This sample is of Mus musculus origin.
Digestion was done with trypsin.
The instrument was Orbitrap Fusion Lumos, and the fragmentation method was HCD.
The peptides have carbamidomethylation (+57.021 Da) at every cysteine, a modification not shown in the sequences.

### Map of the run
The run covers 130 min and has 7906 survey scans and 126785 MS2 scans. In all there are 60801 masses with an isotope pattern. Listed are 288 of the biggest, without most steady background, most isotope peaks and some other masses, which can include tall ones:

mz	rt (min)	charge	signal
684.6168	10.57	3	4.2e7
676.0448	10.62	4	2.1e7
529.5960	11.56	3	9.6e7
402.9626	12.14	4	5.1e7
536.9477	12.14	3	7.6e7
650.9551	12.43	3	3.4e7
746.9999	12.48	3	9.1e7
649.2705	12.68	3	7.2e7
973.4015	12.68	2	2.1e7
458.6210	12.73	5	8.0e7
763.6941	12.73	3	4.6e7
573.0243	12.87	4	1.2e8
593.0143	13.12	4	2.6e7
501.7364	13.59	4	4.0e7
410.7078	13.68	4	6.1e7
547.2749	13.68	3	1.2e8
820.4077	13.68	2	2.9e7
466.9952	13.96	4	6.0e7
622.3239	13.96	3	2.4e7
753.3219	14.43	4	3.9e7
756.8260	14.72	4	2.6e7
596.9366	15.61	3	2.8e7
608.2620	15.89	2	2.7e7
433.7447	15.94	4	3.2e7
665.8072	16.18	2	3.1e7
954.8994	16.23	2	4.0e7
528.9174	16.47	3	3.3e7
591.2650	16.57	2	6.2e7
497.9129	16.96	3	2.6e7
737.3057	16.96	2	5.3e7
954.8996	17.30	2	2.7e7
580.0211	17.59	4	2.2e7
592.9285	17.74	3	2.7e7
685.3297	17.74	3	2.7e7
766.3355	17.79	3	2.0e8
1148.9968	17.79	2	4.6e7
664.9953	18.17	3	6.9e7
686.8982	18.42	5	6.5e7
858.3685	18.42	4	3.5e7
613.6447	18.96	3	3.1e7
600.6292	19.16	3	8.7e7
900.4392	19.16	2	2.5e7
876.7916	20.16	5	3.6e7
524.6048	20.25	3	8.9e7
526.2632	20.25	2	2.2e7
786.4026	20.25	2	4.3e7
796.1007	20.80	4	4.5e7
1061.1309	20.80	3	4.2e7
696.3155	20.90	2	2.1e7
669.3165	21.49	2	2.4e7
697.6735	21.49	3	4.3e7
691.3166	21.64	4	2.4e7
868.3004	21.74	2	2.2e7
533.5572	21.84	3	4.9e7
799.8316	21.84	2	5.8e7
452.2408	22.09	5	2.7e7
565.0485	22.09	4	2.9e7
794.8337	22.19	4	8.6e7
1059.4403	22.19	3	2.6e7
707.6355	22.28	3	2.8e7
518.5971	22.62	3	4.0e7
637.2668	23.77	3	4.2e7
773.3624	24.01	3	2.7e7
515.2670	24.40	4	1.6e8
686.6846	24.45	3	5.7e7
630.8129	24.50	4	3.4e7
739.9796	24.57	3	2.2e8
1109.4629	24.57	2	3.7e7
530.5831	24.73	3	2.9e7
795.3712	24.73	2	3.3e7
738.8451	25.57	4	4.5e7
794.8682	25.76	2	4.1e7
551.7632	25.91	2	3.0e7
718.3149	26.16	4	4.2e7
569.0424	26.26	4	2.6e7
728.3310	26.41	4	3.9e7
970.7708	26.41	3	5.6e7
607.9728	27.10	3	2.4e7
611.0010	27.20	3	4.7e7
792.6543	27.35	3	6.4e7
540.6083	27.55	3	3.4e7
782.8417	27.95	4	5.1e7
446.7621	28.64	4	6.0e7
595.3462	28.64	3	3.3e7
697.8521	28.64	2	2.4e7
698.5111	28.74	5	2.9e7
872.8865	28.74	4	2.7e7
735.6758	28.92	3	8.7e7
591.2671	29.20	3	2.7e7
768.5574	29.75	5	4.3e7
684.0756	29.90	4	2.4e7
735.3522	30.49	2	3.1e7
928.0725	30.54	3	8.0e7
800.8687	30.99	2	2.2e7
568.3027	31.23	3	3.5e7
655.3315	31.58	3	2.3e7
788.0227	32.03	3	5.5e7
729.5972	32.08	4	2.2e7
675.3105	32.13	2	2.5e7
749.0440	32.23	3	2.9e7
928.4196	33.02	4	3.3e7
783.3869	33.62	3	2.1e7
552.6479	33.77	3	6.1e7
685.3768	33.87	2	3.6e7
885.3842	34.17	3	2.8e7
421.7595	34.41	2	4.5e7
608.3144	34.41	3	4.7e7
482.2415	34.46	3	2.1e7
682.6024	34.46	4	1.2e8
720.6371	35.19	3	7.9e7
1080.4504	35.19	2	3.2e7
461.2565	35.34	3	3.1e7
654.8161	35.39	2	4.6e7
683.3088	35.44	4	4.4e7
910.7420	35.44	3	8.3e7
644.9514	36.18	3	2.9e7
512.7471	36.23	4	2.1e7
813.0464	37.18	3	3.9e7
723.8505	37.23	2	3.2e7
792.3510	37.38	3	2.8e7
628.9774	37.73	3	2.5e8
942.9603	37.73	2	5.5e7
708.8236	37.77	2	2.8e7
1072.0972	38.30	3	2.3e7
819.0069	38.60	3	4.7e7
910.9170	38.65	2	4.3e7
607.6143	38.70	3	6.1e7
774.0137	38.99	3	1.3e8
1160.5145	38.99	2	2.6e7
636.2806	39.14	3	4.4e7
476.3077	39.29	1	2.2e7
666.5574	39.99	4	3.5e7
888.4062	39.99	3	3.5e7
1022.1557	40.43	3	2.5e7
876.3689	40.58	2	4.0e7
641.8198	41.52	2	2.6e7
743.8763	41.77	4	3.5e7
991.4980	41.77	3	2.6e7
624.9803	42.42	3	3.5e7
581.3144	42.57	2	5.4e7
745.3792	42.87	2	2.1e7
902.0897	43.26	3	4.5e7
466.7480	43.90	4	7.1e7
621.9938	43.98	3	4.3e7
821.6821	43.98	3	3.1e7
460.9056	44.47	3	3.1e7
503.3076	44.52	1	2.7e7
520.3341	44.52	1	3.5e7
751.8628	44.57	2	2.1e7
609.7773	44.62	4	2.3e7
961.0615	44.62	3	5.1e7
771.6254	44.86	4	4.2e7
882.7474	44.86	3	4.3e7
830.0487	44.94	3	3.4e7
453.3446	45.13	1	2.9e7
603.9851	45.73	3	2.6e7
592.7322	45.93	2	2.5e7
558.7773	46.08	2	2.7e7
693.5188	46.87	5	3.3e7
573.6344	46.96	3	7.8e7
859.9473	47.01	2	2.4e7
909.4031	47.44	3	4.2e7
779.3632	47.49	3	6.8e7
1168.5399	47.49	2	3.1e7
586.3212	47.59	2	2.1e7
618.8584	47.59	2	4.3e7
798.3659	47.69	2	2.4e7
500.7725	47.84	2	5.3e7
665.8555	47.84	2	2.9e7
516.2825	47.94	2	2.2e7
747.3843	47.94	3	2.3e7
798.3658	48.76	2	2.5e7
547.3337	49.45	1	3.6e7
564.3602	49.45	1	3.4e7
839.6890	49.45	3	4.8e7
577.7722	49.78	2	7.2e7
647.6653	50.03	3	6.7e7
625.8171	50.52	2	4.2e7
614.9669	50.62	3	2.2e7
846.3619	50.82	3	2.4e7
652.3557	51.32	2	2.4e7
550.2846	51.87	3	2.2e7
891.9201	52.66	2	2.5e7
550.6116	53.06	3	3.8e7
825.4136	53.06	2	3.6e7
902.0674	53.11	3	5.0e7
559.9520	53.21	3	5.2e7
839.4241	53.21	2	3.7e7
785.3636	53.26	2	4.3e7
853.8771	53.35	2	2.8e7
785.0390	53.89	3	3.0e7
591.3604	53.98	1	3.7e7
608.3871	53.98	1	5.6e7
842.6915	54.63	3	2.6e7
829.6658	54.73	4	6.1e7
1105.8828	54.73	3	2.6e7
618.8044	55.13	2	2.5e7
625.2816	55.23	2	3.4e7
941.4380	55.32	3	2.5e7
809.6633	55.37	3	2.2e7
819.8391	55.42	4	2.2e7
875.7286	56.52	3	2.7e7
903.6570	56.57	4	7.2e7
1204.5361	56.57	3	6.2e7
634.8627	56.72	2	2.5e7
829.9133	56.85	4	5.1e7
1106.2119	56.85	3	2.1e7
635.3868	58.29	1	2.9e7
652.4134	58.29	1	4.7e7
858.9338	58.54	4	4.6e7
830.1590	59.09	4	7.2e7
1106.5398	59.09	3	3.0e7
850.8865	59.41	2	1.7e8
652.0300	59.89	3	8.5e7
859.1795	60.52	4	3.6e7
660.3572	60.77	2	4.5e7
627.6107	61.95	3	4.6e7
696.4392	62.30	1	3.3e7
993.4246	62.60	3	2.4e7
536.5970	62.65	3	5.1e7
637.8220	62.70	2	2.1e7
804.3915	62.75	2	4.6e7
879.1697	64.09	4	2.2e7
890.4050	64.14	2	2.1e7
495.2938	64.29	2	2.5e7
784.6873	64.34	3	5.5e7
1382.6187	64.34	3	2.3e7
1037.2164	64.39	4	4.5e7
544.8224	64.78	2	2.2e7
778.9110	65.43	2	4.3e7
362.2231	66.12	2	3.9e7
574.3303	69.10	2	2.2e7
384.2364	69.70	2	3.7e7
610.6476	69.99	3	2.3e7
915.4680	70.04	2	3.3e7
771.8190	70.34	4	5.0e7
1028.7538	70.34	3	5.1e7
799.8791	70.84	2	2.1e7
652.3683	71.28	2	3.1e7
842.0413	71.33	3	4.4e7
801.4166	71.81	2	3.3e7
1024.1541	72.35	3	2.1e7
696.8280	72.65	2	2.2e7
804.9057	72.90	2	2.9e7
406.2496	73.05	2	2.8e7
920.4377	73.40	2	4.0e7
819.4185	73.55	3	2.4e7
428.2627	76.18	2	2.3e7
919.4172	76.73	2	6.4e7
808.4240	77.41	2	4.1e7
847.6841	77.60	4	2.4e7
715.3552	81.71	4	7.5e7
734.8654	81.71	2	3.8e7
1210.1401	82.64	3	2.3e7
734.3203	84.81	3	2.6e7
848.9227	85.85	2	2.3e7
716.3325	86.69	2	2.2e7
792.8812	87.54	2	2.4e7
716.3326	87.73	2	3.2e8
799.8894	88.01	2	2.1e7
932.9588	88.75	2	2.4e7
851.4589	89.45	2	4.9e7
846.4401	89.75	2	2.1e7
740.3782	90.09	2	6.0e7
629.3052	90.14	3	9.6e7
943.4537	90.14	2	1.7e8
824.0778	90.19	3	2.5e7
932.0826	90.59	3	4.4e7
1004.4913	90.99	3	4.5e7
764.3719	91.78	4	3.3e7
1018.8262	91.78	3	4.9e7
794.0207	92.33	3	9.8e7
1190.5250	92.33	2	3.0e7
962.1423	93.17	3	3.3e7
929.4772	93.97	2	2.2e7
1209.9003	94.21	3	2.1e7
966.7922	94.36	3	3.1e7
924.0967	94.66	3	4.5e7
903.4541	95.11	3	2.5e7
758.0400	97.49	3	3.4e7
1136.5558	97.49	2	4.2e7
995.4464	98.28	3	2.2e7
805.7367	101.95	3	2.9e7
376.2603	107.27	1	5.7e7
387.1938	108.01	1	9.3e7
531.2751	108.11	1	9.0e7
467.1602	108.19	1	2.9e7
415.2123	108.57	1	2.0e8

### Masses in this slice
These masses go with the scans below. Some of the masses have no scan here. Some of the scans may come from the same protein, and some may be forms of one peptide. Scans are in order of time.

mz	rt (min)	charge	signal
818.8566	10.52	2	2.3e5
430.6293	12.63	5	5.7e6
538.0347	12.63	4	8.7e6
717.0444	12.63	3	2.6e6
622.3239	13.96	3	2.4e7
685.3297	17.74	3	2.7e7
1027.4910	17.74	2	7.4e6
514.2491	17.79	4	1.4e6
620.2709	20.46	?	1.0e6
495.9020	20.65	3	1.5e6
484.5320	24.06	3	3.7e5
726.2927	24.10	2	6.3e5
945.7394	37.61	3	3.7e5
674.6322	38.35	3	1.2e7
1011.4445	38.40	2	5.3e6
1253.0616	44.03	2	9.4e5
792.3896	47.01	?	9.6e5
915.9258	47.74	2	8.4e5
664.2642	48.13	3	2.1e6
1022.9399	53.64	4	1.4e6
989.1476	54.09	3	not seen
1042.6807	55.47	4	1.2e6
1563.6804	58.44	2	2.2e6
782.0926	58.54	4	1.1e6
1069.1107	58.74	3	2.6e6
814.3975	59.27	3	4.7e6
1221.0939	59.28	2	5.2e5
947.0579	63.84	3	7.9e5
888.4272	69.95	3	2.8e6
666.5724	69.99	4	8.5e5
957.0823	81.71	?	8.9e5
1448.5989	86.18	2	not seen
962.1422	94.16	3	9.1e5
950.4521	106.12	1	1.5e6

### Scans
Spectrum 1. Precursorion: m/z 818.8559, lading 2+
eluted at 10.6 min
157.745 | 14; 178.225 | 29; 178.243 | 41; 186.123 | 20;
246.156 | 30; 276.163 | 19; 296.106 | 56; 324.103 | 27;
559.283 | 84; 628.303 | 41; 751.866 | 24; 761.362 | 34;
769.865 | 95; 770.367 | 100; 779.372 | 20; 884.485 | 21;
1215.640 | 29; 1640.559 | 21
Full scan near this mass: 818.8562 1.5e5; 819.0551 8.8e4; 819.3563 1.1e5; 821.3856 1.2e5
Ion assignments: y2 +AR 246.156 | y5 +PSE 559.283 | b2 +CY 324.103 | y6-98 628.303 | y8-98 884.485 | y11-98 1215.640 | a2 296.106 | parent-98(2+) 769.865 | parent-98(2+)+i 770.367
Peptide candidates:
1) CYTTEKKS(+79.97)PSEAR - probable

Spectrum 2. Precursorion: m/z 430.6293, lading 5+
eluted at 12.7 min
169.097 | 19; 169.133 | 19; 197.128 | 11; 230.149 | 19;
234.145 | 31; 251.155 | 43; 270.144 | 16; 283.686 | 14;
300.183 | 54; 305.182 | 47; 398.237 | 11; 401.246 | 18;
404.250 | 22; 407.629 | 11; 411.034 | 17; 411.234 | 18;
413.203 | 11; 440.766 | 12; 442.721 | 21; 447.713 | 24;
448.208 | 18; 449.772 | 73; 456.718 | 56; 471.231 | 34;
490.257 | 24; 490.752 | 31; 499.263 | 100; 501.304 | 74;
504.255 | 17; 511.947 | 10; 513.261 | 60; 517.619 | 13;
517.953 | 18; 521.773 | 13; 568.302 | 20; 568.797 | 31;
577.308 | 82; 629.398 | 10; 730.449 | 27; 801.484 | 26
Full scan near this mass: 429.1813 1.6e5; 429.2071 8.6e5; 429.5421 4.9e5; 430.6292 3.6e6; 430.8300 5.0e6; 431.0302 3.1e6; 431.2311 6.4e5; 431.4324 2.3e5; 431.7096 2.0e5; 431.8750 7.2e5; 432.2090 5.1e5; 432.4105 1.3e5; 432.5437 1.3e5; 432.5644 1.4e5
Ion assignments: y2 +SK 234.145 | y3 +A 305.182 | y4 +V 404.250 | y5 +P 501.304 | y5(2+) 251.155 | y6 +K 629.398 | y7 +T 730.449 | y8 +A 801.484 | y8(2+) 401.246 | y9(2+) +P 449.772 | y9(3+) 300.183 | b4 471.231 | y9-18(2+) 440.766 | b7-98(2+) 413.203 | b8-98(2+) 456.718 | b9-98(2+) 513.261 | b10-98(2+) 577.308 | parent-98(5+) 411.034 | int(PA) 169.097 | int(PV-28) 169.133 | int(PV) 197.128 | int(TK) 230.149 | int(PAT) 270.144 | int(KPAT) 398.237 | parent-98(5+)+i 411.234
Peptide candidates:
1) QRADS(+79.97)RESLKPATKPVASK - probable
2) QRADSRES(+79.97)LKPATKPVASK - unlikely
The peaks do not settle the modification site.

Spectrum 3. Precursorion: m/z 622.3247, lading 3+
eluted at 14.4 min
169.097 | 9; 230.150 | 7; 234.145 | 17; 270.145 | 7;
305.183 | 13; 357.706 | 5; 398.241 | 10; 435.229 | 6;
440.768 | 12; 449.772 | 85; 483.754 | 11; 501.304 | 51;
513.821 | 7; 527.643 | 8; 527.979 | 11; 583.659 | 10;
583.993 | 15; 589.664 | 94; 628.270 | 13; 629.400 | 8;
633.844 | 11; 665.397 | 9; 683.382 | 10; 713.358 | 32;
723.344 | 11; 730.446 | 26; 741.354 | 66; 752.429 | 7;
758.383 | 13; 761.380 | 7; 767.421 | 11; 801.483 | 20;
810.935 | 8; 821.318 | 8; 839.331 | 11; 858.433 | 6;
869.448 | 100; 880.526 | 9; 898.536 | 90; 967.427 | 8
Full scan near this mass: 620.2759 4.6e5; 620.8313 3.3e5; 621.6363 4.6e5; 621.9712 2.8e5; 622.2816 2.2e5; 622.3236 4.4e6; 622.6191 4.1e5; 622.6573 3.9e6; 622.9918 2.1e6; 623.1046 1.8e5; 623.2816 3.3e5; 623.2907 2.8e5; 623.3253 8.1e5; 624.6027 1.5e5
Compared with scan 2, this peptide measures about 284.16 Da lighter. Shared peaks include that scan's y2, y3, y5, y6, y7, y8 and y9(2+).
Ion assignments: y2 +SK 234.145 | y3 +A 305.183 | y5 +PV 501.304 | y6 +K 629.400 | y7 +T 730.446 | y8 +A 801.483 | y9 +P 898.536 | y9(2+) 449.772 | y10(2+) +K 513.821 | b7 839.331 | b8 +K 967.427 | y9-18 880.526 | y9-18(2+) 440.768 | b6-98 628.270 | b7-98 741.354 | b7-18 821.318 | b8-98 869.448 | b8-98(2+) 435.229 | b9-98(2+) 483.754 | b12-98(2+) 633.844 | b15-98(2+) 767.421 | b16-98(2+) 810.935 | parent-98(3+) 589.664 | int(PA) 169.097 | int(TK) 230.150 | int(PAT) 270.145 | int(KPAT) 398.241
Peptide candidates:
1) ADS(+79.97)RESLKPATKPVASK - likely
2) ADSRES(+79.97)LKPATKPVASK - unlikely
The peaks do not settle the modification site.

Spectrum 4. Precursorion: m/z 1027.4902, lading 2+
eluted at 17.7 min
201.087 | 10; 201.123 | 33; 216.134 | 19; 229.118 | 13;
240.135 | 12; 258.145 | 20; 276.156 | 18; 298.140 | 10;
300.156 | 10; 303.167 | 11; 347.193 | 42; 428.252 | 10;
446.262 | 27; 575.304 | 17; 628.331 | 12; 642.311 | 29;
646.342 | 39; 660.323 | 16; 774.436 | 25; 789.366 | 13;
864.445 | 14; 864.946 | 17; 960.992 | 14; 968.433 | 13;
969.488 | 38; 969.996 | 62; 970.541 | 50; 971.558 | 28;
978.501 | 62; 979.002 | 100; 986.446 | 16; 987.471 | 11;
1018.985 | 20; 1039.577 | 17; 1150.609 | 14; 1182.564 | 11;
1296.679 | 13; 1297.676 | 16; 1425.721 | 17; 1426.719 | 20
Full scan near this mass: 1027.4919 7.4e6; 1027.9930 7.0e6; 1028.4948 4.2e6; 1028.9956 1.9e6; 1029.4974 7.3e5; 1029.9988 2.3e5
Ion assignments: y2 +EK 276.156 | y3 +A 347.193 | y4 +V 446.262 | y5 +E 575.304 | y6 +A 646.342 | y7 +K 774.436 | b2 +EV 229.118 | b6 660.323 | b7 +E 789.366 | y2-18 258.145 | y4-18 428.252 | y6-18 628.331 | y10-98 1039.577 | y12-98 1296.679 | y13-98 1425.721 | y16-98(2+) 864.445 | b3-18 298.140 | b6-18 642.311 | b9-98 986.446 | b11-98 1182.564 | a2 201.123 | parent-98(2+) 978.501 | parent-17(2+) 1018.985 | int(AE) 201.087 | int(SK) 216.134 | int(AEV) 300.156 | int(SSK) 303.167 | y16-98(2+)+i 864.946 | parent-98(2+)+i 979.002 | y12-98+i 1297.676 | y13-98+i 1426.719
Peptide candidates:
1) EVSSKEEQS(+79.97)PVKAEVAEK - confident

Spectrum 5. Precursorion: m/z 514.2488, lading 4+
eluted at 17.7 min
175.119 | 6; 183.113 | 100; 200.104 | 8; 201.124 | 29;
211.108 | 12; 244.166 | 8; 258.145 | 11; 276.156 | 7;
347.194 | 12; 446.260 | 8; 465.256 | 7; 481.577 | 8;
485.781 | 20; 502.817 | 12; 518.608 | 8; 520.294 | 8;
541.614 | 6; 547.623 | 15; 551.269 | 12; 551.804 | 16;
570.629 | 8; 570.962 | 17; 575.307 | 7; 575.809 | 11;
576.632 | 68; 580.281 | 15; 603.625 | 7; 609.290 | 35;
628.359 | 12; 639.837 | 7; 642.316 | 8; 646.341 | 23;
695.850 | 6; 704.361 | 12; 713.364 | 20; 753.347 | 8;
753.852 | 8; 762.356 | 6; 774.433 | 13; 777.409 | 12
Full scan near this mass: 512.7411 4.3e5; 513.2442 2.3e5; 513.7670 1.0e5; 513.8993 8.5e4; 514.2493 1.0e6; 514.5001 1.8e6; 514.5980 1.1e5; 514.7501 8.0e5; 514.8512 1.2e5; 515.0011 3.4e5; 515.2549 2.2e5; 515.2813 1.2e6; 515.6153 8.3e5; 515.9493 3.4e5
Same neutral mass as scan 4, in a different charge state and at about the same time. The peaks in common include scan 4's y2, y3, y4, y5, y6 and y7.
Ion assignments: y2 +EK 276.156 | y3 +A 347.194 | y4 +V 446.260 | y5 +E 575.307 | y6 +A 646.341 | y7 +K 774.433 | y9(2+) +PV 485.781 | y13(2+) 762.356 | y14(3+) +K 551.269 | y15(3+) +S 580.281 | y16(3+) +S 609.290 | y17(3+) +V 642.316 | y2-18 258.145 | y10-98(2+) 520.294 | y13-98(2+) 713.364 | y13-18(2+) 753.347 | y14-98(2+) 777.409 | b2-18 211.108 | a2 201.124 | y13-18(2+)+i 753.852
Peptide candidates:
1) EVSSKEEQS(+79.97)PVKAEVAEK - confident

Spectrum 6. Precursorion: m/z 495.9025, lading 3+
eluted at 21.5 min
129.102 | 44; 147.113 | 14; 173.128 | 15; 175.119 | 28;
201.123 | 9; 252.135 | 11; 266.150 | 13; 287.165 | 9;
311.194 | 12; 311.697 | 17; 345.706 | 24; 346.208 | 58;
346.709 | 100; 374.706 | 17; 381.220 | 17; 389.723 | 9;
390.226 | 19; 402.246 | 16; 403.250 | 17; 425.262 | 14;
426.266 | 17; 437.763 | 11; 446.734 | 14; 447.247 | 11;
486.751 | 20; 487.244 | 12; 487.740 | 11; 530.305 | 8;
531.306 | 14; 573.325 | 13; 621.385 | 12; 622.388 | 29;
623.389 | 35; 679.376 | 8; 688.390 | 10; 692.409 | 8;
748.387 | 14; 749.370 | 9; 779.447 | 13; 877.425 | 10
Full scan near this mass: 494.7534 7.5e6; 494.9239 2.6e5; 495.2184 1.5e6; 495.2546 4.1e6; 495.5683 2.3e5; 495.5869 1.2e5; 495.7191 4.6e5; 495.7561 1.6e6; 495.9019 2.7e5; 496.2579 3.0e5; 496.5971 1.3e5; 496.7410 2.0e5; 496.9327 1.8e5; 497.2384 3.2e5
Ion assignments: y1 +K 147.113 | y5 573.325 | y5(2+) 287.165 | y1-18 129.102
Peptide candidates:
1) KESKEET(+79.97)PEVTK isolated at M+1 - unlikely
2) KES(+79.97)KEETPEVTK isolated at M+1 - unlikely
The peaks do not settle the modification site.

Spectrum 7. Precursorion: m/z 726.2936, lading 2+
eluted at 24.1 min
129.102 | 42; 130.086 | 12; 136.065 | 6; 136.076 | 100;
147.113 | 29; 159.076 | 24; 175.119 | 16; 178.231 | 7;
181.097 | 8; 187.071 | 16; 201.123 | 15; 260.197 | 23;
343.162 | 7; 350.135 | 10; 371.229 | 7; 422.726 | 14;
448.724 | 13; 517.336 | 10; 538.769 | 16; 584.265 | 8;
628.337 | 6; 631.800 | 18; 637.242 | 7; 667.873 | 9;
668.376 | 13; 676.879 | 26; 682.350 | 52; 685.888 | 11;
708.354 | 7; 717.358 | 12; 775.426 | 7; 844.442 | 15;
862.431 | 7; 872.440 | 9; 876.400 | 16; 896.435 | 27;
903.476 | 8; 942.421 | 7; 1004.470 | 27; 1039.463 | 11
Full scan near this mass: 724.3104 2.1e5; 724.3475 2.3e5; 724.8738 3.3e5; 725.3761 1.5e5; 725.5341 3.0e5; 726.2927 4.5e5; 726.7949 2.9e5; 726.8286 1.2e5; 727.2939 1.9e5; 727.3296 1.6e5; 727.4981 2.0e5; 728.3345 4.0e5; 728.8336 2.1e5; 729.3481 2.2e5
Ion assignments: y1 +K 147.113 | y2 +L 260.197 | y4 +KE 517.336 | y6 +EE 775.426 | y7 +S(+79.97) 942.421 | b2 +DA 187.071 | b3 +Y 350.135 | y1-18 129.102 | y1-17 130.086 | y3-18 371.229 | y7-98 844.442 | y7-98(2+) 422.726 | y8-98 1004.470 | y9-98(2+) 584.265 | a2 159.076 | imm Y 136.076
Peptide candidates:
1) DAYCS(+79.97)EEKELK - confident

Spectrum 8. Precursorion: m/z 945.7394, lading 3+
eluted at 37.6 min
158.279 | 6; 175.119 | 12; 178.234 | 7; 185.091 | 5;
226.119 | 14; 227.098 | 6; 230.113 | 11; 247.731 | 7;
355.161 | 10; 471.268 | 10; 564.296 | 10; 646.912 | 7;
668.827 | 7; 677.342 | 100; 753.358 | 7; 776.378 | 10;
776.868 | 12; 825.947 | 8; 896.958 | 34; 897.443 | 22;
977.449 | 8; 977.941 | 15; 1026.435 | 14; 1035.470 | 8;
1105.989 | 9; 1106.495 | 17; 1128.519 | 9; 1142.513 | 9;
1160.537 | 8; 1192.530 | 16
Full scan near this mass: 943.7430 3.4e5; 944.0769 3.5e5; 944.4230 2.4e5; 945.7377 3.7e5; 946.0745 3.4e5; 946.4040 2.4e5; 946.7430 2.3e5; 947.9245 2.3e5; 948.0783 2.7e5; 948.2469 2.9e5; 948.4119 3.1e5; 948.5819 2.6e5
Ion assignments: y1 +R 175.119 | y5 471.268 | y10(2+) 564.296 | y12(2+) +PE 677.342 | y18(2+) 1026.435 | b3 +GPA 226.119 | b4 +E 355.161 | y12-17(2+) 668.827 | y14-98(2+) 776.378 | y18-98(2+) 977.449 | y21-98(2+) 1105.989 | y21-98(2+)+i 1106.495
Peptide candidates:
1) GPAETAAADSEADT(+79.97)DPEEERIEAGPAR - likely
2) GPAETAAADS(+79.97)EADTDPEEERIEAGPAR - unlikely
The peaks do not settle the modification site.

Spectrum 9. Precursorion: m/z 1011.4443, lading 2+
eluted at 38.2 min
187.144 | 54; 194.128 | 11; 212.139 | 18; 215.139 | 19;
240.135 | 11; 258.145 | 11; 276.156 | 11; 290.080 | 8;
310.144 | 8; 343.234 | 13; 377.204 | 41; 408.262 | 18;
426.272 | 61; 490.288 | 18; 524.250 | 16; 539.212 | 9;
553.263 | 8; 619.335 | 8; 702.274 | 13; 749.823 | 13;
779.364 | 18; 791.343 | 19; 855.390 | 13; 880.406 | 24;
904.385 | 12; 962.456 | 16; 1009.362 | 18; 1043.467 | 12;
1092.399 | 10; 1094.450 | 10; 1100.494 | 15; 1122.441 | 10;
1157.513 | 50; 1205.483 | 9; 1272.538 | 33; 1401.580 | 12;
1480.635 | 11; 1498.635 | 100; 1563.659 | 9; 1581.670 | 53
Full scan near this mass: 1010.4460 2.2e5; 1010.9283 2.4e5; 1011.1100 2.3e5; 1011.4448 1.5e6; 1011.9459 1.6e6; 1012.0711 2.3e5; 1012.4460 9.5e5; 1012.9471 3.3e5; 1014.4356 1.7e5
Ion assignments: y2 +EK 276.156 | y3 +T 377.204 | y4 +I 490.288 | y5 +E 619.335 | y6 +C 779.364 | y7 +T 880.406 | y8 +Y 1043.467 | y9 +G 1100.494 | y10 +G 1157.513 | y11 +D 1272.538 | y12 +E 1401.580 | y13 +P 1498.635 | y13(2+) 749.823 | y15(2+) +KT(+79.97) 904.385 | b2 +TI 215.139 | b3 +K 343.234 | b4 +T(+79.97) 524.250 | b12(2+) 702.274 | y2-18 258.145 | y13-18 1480.635 | y14-98 1581.670 | y14-98(2+) 791.343 | y15-98(2+) 855.390 | b4-98 426.272 | a2 187.144 | parent-98(2+) 962.456 | int(CE) 290.080
Peptide candidates:
1) TIKT(+79.97)PEDGGYTCEITEK - confident

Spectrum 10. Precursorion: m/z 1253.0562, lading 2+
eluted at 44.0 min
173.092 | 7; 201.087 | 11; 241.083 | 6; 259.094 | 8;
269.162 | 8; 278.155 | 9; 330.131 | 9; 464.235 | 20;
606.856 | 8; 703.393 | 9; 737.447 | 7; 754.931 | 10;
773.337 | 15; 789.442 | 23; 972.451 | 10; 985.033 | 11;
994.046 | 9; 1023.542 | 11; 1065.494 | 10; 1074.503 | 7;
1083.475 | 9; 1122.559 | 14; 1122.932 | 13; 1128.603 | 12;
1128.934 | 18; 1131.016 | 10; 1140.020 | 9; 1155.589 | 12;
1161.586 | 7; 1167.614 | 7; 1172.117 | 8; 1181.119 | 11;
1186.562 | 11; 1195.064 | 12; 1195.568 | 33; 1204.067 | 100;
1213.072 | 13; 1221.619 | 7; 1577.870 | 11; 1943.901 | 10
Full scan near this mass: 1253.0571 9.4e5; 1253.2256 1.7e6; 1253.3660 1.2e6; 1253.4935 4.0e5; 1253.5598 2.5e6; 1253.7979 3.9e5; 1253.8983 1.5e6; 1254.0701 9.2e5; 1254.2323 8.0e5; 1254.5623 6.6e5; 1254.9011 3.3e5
Ion assignments: y2 +MK 278.155 | y3 +W 464.235 | y19-98(2+) 1083.475 | y20-98(2+) 1140.020 | b10-98 1167.614 | b18-98 1943.901 | b18-98(2+) 972.451 | b19-98(2+) 1065.494 | b20-98(2+) 1131.016 | parent-98(2+) 1204.067
Peptide candidates:
1) KIAELEEERS(+79.97)QGSTSNSDWMK - unlikely
2) KIAELEEERSQGSTS(+79.97)NSDWMK - unlikely
3) KIAELEEERSQGS(+79.97)TSNSDWMK - unlikely
4) KIAELEEERSQGSTSNS(+79.97)DWMK - unlikely
The peaks do not settle the modification site.

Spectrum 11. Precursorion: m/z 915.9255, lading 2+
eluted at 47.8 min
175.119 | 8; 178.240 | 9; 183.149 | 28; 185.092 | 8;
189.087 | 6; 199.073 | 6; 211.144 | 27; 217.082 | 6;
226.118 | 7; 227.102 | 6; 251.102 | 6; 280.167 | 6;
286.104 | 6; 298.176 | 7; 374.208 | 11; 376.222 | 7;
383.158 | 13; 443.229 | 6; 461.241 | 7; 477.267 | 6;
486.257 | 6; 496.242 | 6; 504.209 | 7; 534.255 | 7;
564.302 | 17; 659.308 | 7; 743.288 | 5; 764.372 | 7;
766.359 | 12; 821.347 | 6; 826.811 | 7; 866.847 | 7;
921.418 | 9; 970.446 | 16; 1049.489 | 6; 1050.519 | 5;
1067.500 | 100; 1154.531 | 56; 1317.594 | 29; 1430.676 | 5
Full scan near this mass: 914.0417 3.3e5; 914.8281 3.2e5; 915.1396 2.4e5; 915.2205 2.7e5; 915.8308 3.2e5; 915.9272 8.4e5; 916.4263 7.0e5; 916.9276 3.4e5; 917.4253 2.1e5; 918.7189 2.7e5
Ion assignments: y4 376.222 | y5 +T 477.267 | y6 +S 564.302 | y8 +SD 766.359 | y10 +GF 970.446 | y11 +P 1067.500 | y11(2+) 534.255 | y12 +S 1154.531 | y13 +Y 1317.594 | y13(2+) 659.308 | y14 +L 1430.676 | y15(2+) +P 764.372 | b2 +ES 217.082 | y11-18 1049.489 | b2-18 199.073 | b3-18 286.104 | b4-18 383.158 | b5-18 496.242 | a2 189.087 | int(PL-28) 183.149 | int(SP) 185.092 | int(PL) 211.144 | int(YS) 251.102 | int(SPL-18) 280.167 | int(SPL) 298.176 | int(PLY) 374.208 | int(SPLY) 461.241 | int(PGFSD) 504.209
Peptide candidates:
1) ESSPLYSPGFSDSTSAAK - confident

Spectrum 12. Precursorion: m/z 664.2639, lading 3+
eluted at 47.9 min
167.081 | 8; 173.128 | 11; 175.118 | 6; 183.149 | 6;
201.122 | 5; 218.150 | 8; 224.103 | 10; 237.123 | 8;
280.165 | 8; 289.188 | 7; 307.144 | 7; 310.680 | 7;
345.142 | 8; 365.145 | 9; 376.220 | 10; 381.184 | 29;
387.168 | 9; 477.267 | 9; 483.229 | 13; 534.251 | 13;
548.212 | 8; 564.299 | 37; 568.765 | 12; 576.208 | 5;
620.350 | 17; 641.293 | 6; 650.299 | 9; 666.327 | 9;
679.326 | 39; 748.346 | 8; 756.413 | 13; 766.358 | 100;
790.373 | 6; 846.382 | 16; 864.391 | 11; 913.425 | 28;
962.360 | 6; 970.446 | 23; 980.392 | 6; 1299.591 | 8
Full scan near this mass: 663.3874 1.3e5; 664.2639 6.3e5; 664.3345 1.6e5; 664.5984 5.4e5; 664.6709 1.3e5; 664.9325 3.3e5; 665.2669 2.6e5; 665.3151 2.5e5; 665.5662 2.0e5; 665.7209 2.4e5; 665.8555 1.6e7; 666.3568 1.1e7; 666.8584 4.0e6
Compared with scan 11, the neutral mass is about 159.93 Da heavier. The peaks in common include scan 11's y4, y5, y6, y8, y10 and y11(2+).
Ion assignments: y2 +AK 218.150 | y3 +A 289.188 | y4 +S 376.220 | y5 +T 477.267 | y6 +S 564.299 | y7 +D 679.326 | y8 +S 766.358 | y9 +F 913.425 | y10 +G 970.446 | y11(2+) +P 534.251 | y2-17 201.122 | y8-18 748.346 | y12-98(2+) 568.765 | y13-98 1299.591 | y13-98(2+) 650.299 | b5-18 576.208
Peptide candidates:
1) ESS(+79.97)PLYS(+79.97)PGFSDSTSAAK - likely
2) ES(+79.97)SPLYS(+79.97)PGFSDSTSAAK - unlikely
The peaks do not settle the modification site.

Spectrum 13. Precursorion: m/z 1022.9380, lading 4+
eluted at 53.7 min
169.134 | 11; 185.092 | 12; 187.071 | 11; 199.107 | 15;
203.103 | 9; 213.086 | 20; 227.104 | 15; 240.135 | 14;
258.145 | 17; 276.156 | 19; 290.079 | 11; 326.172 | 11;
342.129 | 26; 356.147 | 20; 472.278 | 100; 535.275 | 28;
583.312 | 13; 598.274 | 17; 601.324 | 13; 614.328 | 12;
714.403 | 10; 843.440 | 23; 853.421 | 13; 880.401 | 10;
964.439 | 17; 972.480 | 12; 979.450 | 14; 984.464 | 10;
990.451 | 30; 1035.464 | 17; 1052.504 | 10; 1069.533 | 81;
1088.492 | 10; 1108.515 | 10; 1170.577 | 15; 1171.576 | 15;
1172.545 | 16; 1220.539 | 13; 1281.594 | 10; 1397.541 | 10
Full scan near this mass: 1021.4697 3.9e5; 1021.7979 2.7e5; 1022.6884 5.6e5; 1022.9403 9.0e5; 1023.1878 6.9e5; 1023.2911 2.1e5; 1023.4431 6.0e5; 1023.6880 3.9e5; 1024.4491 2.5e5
Ion assignments: y2 +EK 276.156 | y4 +PV 472.278 | y5 +E 601.324 | y6 +L 714.403 | y7 +E 843.440 | y8 +E 972.480 | y9 +P 1069.533 | y9(2+) 535.275 | y10 +T 1170.577 | y23(2+) 1281.594 | b13 1397.541 | y2-18 258.145 | y5-18 583.312 | y9-17 1052.504 | b2-18 213.086 | b3-18 342.129 | a2 203.103 | int(EG) 187.071 | int(TP) 199.107 | int(PE) 227.104 | int(EC) 290.079 | int(EPV) 326.172 | int(PEE) 356.147 | int(PEELE) 598.274 | y10+i 1171.576
Peptide candidates:
1) ETEVSKGSAES(+79.97)PDEGITTTEGEGECEQTPEELEPVEK isolated at M+1 - possible
2) ETEVSKGS(+79.97)AESPDEGITTTEGEGECEQTPEELEPVEK isolated at M+1 - unlikely
3) ETEVS(+79.97)KGSAESPDEGITTTEGEGECEQTPEELEPVEK isolated at M+1 - unlikely
4) ET(+79.97)EVSKGSAESPDEGITTTEGEGECEQTPEELEPVEK isolated at M+1 - unlikely
The peaks do not settle the modification site.

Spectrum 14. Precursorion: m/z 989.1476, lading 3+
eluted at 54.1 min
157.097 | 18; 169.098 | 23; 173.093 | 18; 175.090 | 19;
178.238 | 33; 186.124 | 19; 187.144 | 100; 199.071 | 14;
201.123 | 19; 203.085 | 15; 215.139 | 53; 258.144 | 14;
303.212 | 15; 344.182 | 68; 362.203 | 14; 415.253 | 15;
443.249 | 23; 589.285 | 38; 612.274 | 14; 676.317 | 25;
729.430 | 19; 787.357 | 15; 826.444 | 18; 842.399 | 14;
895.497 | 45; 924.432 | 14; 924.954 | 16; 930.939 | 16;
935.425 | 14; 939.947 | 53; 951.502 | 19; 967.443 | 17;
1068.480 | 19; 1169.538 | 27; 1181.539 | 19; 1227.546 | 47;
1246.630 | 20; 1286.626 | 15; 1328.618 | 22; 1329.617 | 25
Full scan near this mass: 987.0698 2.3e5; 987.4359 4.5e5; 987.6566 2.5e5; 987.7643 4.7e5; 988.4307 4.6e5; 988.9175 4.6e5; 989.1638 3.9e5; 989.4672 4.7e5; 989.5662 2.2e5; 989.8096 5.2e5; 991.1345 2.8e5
Ion assignments: y5 589.285 | y6 +S 676.317 | y8 +YQ 967.443 | y10 +PY 1227.546 | y11 +T 1328.618 | b2 +TL 215.139 | b3 +E 344.182 | b4 +V 443.249 | y2-18 258.144 | y7-17 787.357 | y20-17(2+) 1068.480 | a2 187.144 | a4 415.253 | int(VT) 201.123 | y11+i 1329.617
Peptide candidates:
1) TLEVVSPSQSVTGSAGHTPYYQSPTDEK - probable

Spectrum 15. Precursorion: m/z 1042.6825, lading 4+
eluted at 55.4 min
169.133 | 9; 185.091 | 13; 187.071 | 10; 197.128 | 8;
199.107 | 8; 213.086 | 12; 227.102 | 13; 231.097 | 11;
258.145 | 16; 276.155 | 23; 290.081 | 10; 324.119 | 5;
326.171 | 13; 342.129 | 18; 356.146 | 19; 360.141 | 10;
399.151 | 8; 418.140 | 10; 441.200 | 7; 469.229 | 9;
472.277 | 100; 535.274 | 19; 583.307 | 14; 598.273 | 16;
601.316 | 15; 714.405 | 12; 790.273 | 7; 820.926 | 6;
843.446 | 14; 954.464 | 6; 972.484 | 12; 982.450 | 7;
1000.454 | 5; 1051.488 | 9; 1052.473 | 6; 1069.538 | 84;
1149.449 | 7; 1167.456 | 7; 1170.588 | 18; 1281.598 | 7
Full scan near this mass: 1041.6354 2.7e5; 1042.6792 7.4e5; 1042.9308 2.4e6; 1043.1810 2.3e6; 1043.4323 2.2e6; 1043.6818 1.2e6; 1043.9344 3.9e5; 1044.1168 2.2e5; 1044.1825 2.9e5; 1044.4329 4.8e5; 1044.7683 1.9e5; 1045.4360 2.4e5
Ion assignments: y2 +EK 276.155 | y4 +PV 472.277 | y5 +E 601.316 | y6 +L 714.405 | y7 +E 843.446 | y8 +E 972.484 | y9 +P 1069.538 | y9(2+) 535.274 | y10 +T 1170.588 | b2 +ET 231.097 | b3 +E 360.141 | y2-18 258.145 | y5-18 583.307 | b2-18 213.086 | b3-18 342.129 | b4-18 441.200 | b10-98 1000.454 | b11-98 1167.456 | int(PV-28) 169.133 | int(EG) 187.071 | int(PV) 197.128 | int(TP) 199.107 | int(PE) 227.102 | int(EC) 290.081 | int(EPV) 326.171 | int(PEE) 356.146 | int(PDEG) 399.151 | int(CEQ) 418.140 | int(PEEL) 469.229 | int(PEELE) 598.273
Peptide candidates:
1) ETEVSKGS(+79.97)AES(+79.97)PDEGITTTEGEGECEQTPEELEPVEK - possible
2) ETEVS(+79.97)KGSAES(+79.97)PDEGITTTEGEGECEQTPEELEPVEK - unlikely
The peaks do not settle the modification site.

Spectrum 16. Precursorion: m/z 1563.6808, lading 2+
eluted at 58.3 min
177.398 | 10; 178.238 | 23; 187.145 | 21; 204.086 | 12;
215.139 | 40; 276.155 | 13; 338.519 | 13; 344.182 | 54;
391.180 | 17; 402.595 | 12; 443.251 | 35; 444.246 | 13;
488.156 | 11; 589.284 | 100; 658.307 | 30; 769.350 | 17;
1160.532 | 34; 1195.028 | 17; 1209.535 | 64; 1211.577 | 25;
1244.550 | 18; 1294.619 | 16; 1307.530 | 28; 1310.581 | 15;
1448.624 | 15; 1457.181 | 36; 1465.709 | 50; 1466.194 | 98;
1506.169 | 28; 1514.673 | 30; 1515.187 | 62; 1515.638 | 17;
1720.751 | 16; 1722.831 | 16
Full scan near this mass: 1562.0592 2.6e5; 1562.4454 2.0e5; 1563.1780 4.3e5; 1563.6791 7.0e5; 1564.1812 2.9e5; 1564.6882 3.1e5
Ion assignments: y2 +EK 276.155 | y3 +D 391.180 | y5 +PT 589.284 | y10 1307.530 | b2 +TL 215.139 | b3 +E 344.182 | b4 +V 443.251 | y6-98 658.307 | y10-98 1209.535 | y11-98 1310.581 | a2 187.145
Peptide candidates:
1) TLEVVSPSQS(+79.97)VTGSAGHTPYYQS(+79.97)PTDEK isolated at M+1 - unlikely
2) TLEVVSPS(+79.97)QSVTGSAGHTPYYQS(+79.97)PTDEK isolated at M+1 - unlikely
3) TLEVVSPSQSVTGS(+79.97)AGHTPYYQS(+79.97)PTDEK isolated at M+1 - unlikely
4) TLEVVS(+79.97)PSQSVTGSAGHTPYYQS(+79.97)PTDEK isolated at M+1 - unlikely
The peaks do not settle the modification site.

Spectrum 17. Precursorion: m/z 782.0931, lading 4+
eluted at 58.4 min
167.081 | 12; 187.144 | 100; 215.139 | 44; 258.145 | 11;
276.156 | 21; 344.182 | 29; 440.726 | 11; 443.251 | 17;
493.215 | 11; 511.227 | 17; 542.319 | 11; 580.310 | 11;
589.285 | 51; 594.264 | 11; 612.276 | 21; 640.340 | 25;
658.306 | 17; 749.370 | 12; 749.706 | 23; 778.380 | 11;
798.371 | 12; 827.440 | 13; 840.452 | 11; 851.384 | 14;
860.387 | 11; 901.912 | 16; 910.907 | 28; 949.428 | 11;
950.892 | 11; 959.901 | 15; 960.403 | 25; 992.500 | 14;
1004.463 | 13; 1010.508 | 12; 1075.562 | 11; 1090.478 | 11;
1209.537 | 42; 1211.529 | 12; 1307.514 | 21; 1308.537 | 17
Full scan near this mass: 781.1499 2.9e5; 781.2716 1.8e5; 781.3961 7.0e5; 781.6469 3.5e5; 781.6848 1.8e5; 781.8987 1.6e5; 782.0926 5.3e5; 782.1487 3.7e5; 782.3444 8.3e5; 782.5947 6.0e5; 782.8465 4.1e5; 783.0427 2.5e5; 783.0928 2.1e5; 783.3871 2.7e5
Compared with scan 14, the neutral mass is about 159.92 Da heavier. The peaks in common include scan 14's b2, b3, b4 and y5.
Ion assignments: y2 +EK 276.156 | y5 +PTD 589.285 | y10 1307.514 | y17(2+) 959.901 | b2 +TL 215.139 | b3 +E 344.182 | b4 +V 443.251 | b5 +V 542.319 | y2-18 258.145 | y6-98 658.306 | y8-98 949.428 | y10-98 1209.537 | y16-98(2+) 860.387 | y17-98(2+) 910.907 | y17-18(2+) 950.892 | b10-98 1010.508 | b10-18 1090.478 | a2 187.144 | y17(2+)+i 960.403
Peptide candidates:
1) TLEVVS(+79.97)PSQSVTGSAGHTPYYQS(+79.97)PTDEK - possible
2) TLEVVSPS(+79.97)QSVTGSAGHTPYYQS(+79.97)PTDEK - unlikely
The peaks do not settle the modification site.

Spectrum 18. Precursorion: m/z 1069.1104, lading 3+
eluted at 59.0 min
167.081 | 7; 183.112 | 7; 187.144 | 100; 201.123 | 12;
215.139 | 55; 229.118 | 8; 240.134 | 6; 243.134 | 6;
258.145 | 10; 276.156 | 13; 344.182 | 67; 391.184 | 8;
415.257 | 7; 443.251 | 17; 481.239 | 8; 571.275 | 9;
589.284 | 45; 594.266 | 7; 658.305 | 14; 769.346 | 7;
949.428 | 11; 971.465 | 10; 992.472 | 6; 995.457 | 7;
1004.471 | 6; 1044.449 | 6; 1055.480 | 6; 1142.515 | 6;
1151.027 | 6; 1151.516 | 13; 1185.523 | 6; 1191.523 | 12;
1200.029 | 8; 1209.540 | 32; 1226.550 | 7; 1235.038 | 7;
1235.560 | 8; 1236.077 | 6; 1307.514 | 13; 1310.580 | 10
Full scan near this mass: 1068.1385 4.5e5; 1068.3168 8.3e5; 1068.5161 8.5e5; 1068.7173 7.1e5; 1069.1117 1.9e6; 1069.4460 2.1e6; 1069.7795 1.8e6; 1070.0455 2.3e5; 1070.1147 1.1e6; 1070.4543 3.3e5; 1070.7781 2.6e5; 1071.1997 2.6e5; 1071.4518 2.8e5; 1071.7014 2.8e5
Relative to scan 14, this peptide measures about 239.89 Da heavier. Shared peaks include that scan's b2, b3, b4 and y5.
Ion assignments: y2 +EK 276.156 | y3 +D 391.184 | y5 +PT 589.284 | y10 1307.514 | b2 +TL 215.139 | b3 +E 344.182 | b4 +V 443.251 | y2-18 258.145 | y5-18 571.275 | y6-98 658.305 | y8-98 949.428 | y10-98 1209.540 | y11-98 1310.580 | a2 187.144 | a4 415.257 | int(VT-18) 183.112 | int(VT) 201.123 | int(EV) 229.118 | int(LE) 243.134
Peptide candidates:
1) TLEVVS(+79.97)PS(+79.97)QSVTGSAGHTPYYQS(+79.97)PTDEK - probable

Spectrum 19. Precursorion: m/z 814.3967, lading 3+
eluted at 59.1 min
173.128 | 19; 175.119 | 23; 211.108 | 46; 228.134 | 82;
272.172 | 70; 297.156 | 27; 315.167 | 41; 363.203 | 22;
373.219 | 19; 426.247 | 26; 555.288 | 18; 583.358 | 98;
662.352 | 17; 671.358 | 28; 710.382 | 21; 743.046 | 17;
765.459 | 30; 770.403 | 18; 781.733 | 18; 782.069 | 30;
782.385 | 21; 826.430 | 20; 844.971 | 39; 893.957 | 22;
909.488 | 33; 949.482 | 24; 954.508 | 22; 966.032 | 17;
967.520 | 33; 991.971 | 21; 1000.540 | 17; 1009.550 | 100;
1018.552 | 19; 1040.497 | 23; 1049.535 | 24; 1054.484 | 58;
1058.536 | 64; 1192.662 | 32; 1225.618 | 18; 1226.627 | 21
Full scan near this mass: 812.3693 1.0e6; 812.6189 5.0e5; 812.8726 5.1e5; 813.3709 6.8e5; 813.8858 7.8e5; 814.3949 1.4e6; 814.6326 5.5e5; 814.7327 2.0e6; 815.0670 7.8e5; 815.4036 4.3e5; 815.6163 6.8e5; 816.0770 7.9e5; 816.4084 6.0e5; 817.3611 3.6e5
Ion assignments: y1 +R 175.119 | y2 +P 272.172 | y3 +T 373.219 | y5 +PL 583.358 | b2 +VQ 228.134 | b3 +S 315.167 | y7-98 765.459 | y11-98 1192.662 | y16-98(2+) 893.957 | y19-98(2+) 1058.536 | b2-17 211.108 | b3-18 297.156 | parent-98(3+) 781.733 | parent-98(3+)+i 782.069
Peptide candidates:
1) VQSLEGEKLS(+79.97)PKSDIS(+79.97)PLTPR - probable

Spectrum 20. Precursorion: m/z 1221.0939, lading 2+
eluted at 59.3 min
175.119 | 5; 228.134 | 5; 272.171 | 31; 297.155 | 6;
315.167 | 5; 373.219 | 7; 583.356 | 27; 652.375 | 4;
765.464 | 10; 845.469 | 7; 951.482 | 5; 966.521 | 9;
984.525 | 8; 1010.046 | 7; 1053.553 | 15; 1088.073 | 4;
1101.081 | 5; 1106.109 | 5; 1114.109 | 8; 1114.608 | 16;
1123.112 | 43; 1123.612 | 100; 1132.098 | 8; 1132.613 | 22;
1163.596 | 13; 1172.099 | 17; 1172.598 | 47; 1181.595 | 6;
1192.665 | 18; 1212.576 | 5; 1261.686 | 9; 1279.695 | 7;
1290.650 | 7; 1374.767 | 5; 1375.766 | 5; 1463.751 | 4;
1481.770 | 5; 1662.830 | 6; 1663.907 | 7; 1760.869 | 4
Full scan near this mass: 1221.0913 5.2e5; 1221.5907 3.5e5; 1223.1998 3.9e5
Same neutral mass as scan 19, at another charge and at about the same time. Recurring here: scan 19's b2, b3, y1, y2, y3 and y5.
Ion assignments: y1 +R 175.119 | y2 +P 272.171 | y3 +T 373.219 | y5 +PL 583.356 | y11 1290.650 | b2 +VQ 228.134 | b3 +S 315.167 | y6-98 652.375 | y7-98 765.464 | y11-98 1192.665 | b3-18 297.155 | b9-18 966.521 | b10-98 1053.553 | parent-98(2+) 1172.099 | parent-17(2+) 1212.576 | parent-98(2+)+i 1172.598
Peptide candidates:
1) VQSLEGEKLS(+79.97)PKSDIS(+79.97)PLTPR - probable

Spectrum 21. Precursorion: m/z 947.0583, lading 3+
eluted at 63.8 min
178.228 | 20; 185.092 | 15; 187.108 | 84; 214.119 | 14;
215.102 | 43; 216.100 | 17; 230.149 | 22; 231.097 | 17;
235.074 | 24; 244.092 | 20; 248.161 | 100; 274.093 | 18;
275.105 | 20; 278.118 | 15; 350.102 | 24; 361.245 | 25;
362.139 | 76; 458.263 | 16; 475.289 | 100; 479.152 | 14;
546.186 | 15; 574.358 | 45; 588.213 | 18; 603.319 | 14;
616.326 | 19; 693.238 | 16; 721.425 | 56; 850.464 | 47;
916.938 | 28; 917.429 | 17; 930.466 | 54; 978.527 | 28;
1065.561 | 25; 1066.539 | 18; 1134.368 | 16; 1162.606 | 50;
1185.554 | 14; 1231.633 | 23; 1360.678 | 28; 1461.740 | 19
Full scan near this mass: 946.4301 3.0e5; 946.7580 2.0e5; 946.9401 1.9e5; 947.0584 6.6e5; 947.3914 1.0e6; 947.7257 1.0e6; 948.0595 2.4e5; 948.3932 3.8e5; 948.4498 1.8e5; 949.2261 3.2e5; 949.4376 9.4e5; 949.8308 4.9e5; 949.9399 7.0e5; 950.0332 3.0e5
Ion assignments: y2 +TK 248.161 | y3 +I 361.245 | y4 +N 475.289 | y5 +V 574.358 | y6 +F 721.425 | y7 +E 850.464 | y8 +Q 978.527 | y9 +S 1065.561 | y10 +P 1162.606 | b2 +DV 215.102 | b3 +M(+15.99) 362.139 | b6 +SDE 693.238 | y2-18 230.149 | y4-17 458.263 | y11-98 1231.633 | y11-98(2+) 616.326 | y12-98 1360.678 | y16-98(2+) 917.429 | b5-18 546.186 | a2 187.108 | int(PS) 185.092 | int(VN) 214.119 | int(TN) 216.100 | int(ET) 231.097 | int(M(+15.99)S) 235.074 | int(NE) 244.092 | int(M(+15.99)SD) 350.102
Peptide candidates:
1) DVM(+15.99)SDETNNEETES(+79.97)PSQEFVNITK - confident

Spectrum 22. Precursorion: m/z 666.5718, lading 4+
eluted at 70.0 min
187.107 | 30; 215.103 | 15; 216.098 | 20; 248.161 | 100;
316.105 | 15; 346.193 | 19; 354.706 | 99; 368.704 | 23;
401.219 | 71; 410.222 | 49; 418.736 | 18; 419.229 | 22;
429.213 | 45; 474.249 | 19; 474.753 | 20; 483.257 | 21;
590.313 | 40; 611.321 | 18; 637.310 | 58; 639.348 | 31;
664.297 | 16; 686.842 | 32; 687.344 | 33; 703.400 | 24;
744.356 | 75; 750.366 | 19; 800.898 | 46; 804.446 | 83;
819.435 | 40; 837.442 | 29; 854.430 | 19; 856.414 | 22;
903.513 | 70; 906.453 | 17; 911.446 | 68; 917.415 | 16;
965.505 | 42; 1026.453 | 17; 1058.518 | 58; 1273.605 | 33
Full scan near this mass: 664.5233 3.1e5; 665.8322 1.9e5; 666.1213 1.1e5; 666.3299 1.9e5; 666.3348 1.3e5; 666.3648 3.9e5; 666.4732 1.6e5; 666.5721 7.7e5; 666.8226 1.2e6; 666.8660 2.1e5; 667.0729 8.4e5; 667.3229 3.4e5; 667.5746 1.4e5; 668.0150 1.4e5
Ion assignments: y2 +TK 248.161 | y7 854.430 | y8 +G 911.446 | y9 +F 1058.518 | y11 +SQ 1273.605 | y11(2+) 637.310 | y12(2+) +V 686.842 | y13(2+) +D 744.356 | y14(2+) +I 800.898 | y6-17 750.366 | y15-17(2+) 856.414 | y16-18(2+) 906.453 | b7-98 639.348 | b8-98(2+) 368.704 | b9-98 837.442 | b9-18 917.415 | b9-98(2+) 419.229 | b10-98 965.505 | b10-98(2+) 483.257 | int(VS) 187.107 | int(DV) 215.103 | int(SQ) 216.098 | y12(2+)+i 687.344
Peptide candidates:
1) KLGGDVS(+79.97)PTQIDVSQFGSFKEDTK - probable

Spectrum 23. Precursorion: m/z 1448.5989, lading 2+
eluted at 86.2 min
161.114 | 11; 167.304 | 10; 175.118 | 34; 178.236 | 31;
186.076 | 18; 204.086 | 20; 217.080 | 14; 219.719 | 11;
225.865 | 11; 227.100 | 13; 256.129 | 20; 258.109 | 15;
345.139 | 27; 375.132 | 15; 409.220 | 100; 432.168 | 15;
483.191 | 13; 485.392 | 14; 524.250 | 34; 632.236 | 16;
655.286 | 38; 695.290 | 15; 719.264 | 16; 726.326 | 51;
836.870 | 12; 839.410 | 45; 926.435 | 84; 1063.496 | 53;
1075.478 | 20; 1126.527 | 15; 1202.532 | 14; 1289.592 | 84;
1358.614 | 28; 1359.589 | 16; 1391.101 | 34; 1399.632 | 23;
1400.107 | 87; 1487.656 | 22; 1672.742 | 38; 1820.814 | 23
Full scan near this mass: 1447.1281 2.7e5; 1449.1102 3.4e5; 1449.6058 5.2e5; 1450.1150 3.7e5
Ion assignments: y1 +R 175.118 | y3 +FS 409.220 | y4 +D 524.250 | y5 +M 655.286 | y6 +A 726.326 | y7 +L 839.410 | y8 +S 926.435 | y9 +H 1063.496 | y11 +PE 1289.592 | b2 +SE 217.080 | b3 +Q 345.139 | b4 +S 432.168 | y12-98 1358.614 | y13-98 1487.656 | y15-98 1672.742 | y15-98(2+) 836.870 | b6-18 632.236 | b7-18 719.264 | int(PE) 227.100 | int(EQ) 258.109
Peptide candidates:
1) SEQSSMSIEFGQES(+79.97)PEHSLAMDFSR - confident

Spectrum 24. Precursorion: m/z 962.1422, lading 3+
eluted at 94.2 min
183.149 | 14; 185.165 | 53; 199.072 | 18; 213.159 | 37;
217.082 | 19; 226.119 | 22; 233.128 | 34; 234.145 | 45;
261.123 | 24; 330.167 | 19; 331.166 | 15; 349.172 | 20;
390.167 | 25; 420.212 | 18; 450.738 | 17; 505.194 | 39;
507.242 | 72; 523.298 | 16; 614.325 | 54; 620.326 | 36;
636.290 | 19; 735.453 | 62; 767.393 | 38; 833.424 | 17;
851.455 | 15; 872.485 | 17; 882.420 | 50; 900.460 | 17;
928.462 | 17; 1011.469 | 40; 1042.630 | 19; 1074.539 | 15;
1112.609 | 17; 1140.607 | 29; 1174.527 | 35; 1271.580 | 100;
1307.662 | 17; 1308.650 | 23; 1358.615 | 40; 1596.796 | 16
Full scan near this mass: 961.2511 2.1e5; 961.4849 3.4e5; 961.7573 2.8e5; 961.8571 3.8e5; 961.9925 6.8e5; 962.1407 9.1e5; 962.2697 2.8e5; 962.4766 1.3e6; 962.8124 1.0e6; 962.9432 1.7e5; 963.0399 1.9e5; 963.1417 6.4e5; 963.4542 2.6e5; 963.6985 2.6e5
Ion assignments: y2 +SK 234.145 | y3 +D 349.172 | y4 +A 420.212 | y5 +S 507.242 | y6 +L 620.326 | y7 +F 767.393 | y8 +D 882.420 | y9 +E 1011.469 | y10 +Y 1174.527 | y11 +P 1271.580 | y11(2+) 636.290 | y12 +S 1358.615 | b2 +VL 213.159 | b7 833.424 | b10 +PPL 1140.607 | y3-18 331.166 | b7-98 735.453 | b10-98 1042.630 | b15-17 1596.796 | b17-18(2+) 928.462 | a2 185.165 | int(SE-18) 199.072 | int(SE) 217.082 | int(PY-28) 233.128 | int(PY) 261.123 | int(PYE) 390.167 | int(PYED) 505.194
Peptide candidates:
1) VLS(+79.97)PLRSPPLLGSESPYEDFLSADSK - possible
2) VLSPLRS(+79.97)PPLLGSESPYEDFLSADSK - unlikely
The peaks do not settle the modification site.

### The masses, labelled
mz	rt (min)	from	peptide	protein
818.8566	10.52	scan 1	CYTTEKKS(+79.97)PSEAR	Map1b
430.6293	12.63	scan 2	QRADS(+79.97)RESLKPATKPVASK (site uncertain)	Map1b
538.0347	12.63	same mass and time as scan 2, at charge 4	QRADS(+79.97)RESLKPATKPVASK (site uncertain)	Map1b
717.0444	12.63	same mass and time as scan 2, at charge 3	QRADS(+79.97)RESLKPATKPVASK (site uncertain)	Map1b
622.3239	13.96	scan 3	ADS(+79.97)RESLKPATKPVASK (site uncertain)	Map1b
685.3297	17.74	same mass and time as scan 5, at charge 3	EVSSKEEQS(+79.97)PVKAEVAEK	Map1b
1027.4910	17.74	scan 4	EVSSKEEQS(+79.97)PVKAEVAEK	Map1b
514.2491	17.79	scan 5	EVSSKEEQS(+79.97)PVKAEVAEK	Map1b
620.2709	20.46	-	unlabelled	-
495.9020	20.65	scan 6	KESKEET(+79.97)PEVTK isolated at M+1 (only a guess)	Map1b, if the peptide is right
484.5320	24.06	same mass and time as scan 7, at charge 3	DAYCS(+79.97)EEKELK	Map1b
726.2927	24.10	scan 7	DAYCS(+79.97)EEKELK	Map1b
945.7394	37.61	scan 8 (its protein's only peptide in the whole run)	GPAETAAADSEADT(+79.97)DPEEERIEAGPAR (site uncertain)	Fbxo31 (rests on one peptide)
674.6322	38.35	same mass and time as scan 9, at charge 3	TIKT(+79.97)PEDGGYTCEITEK	Map1b
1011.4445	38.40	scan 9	TIKT(+79.97)PEDGGYTCEITEK	Map1b
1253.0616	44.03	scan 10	KIAELEEERS(+79.97)QGSTSNSDWMK (only a guess)	Map1b, if the peptide is right
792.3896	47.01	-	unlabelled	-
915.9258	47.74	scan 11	ESSPLYSPGFSDSTSAAK	Map1b
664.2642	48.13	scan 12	ESS(+79.97)PLYS(+79.97)PGFSDSTSAAK (site uncertain)	Map1b
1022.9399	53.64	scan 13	ETEVSKGSAES(+79.97)PDEGITTTEGEGECEQTPEELEPVEK isolated at M+1 (uncertain)	Map1b, if the peptide is right
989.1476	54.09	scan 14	TLEVVSPSQSVTGSAGHTPYYQSPTDEK	Map1b
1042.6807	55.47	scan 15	ETEVSKGS(+79.97)AES(+79.97)PDEGITTTEGEGECEQTPEELEPVEK (only a guess)	Map1b, if the peptide is right
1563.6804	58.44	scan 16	TLEVVSPSQS(+79.97)VTGSAGHTPYYQS(+79.97)PTDEK isolated at M+1 (only a guess)	Map1b, if the peptide is right
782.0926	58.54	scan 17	TLEVVS(+79.97)PSQSVTGSAGHTPYYQS(+79.97)PTDEK (site uncertain)	Map1b
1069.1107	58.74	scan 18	TLEVVS(+79.97)PS(+79.97)QSVTGSAGHTPYYQS(+79.97)PTDEK	Map1b
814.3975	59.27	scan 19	VQSLEGEKLS(+79.97)PKSDIS(+79.97)PLTPR	Map1b
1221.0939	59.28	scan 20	VQSLEGEKLS(+79.97)PKSDIS(+79.97)PLTPR	Map1b
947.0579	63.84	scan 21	DVM(+15.99)SDETNNEETES(+79.97)PSQEFVNITK	Map1b
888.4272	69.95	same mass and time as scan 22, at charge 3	KLGGDVS(+79.97)PTQIDVSQFGSFKEDTK	Map1b
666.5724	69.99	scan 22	KLGGDVS(+79.97)PTQIDVSQFGSFKEDTK	Map1b
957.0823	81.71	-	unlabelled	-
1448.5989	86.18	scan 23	SEQSSMSIEFGQES(+79.97)PEHSLAMDFSR	Map1b
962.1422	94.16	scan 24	VLS(+79.97)PLRSPPLLGSESPYEDFLSADSK (site uncertain)	Map1b
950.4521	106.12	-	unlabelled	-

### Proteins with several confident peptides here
- Scans 1, 2, 3, 4, 5, 7, 9, 11, 12, 14, 17, 18, 19, 20, 21, 22, 23 and 24: 13 peptides of Microtubule-associated protein 1B (Map1b, P14873). These scans cover residues 537-555, 606-623, 1138-1161, 1221-1231, 1312-1339, 1389-1414, 1491-1514, 1636-1660, 1766-1804, 1925-1941 and 2061-2073 of its 2464 residues. Scans 6, 10, 13, 15 and 16 may belong here too.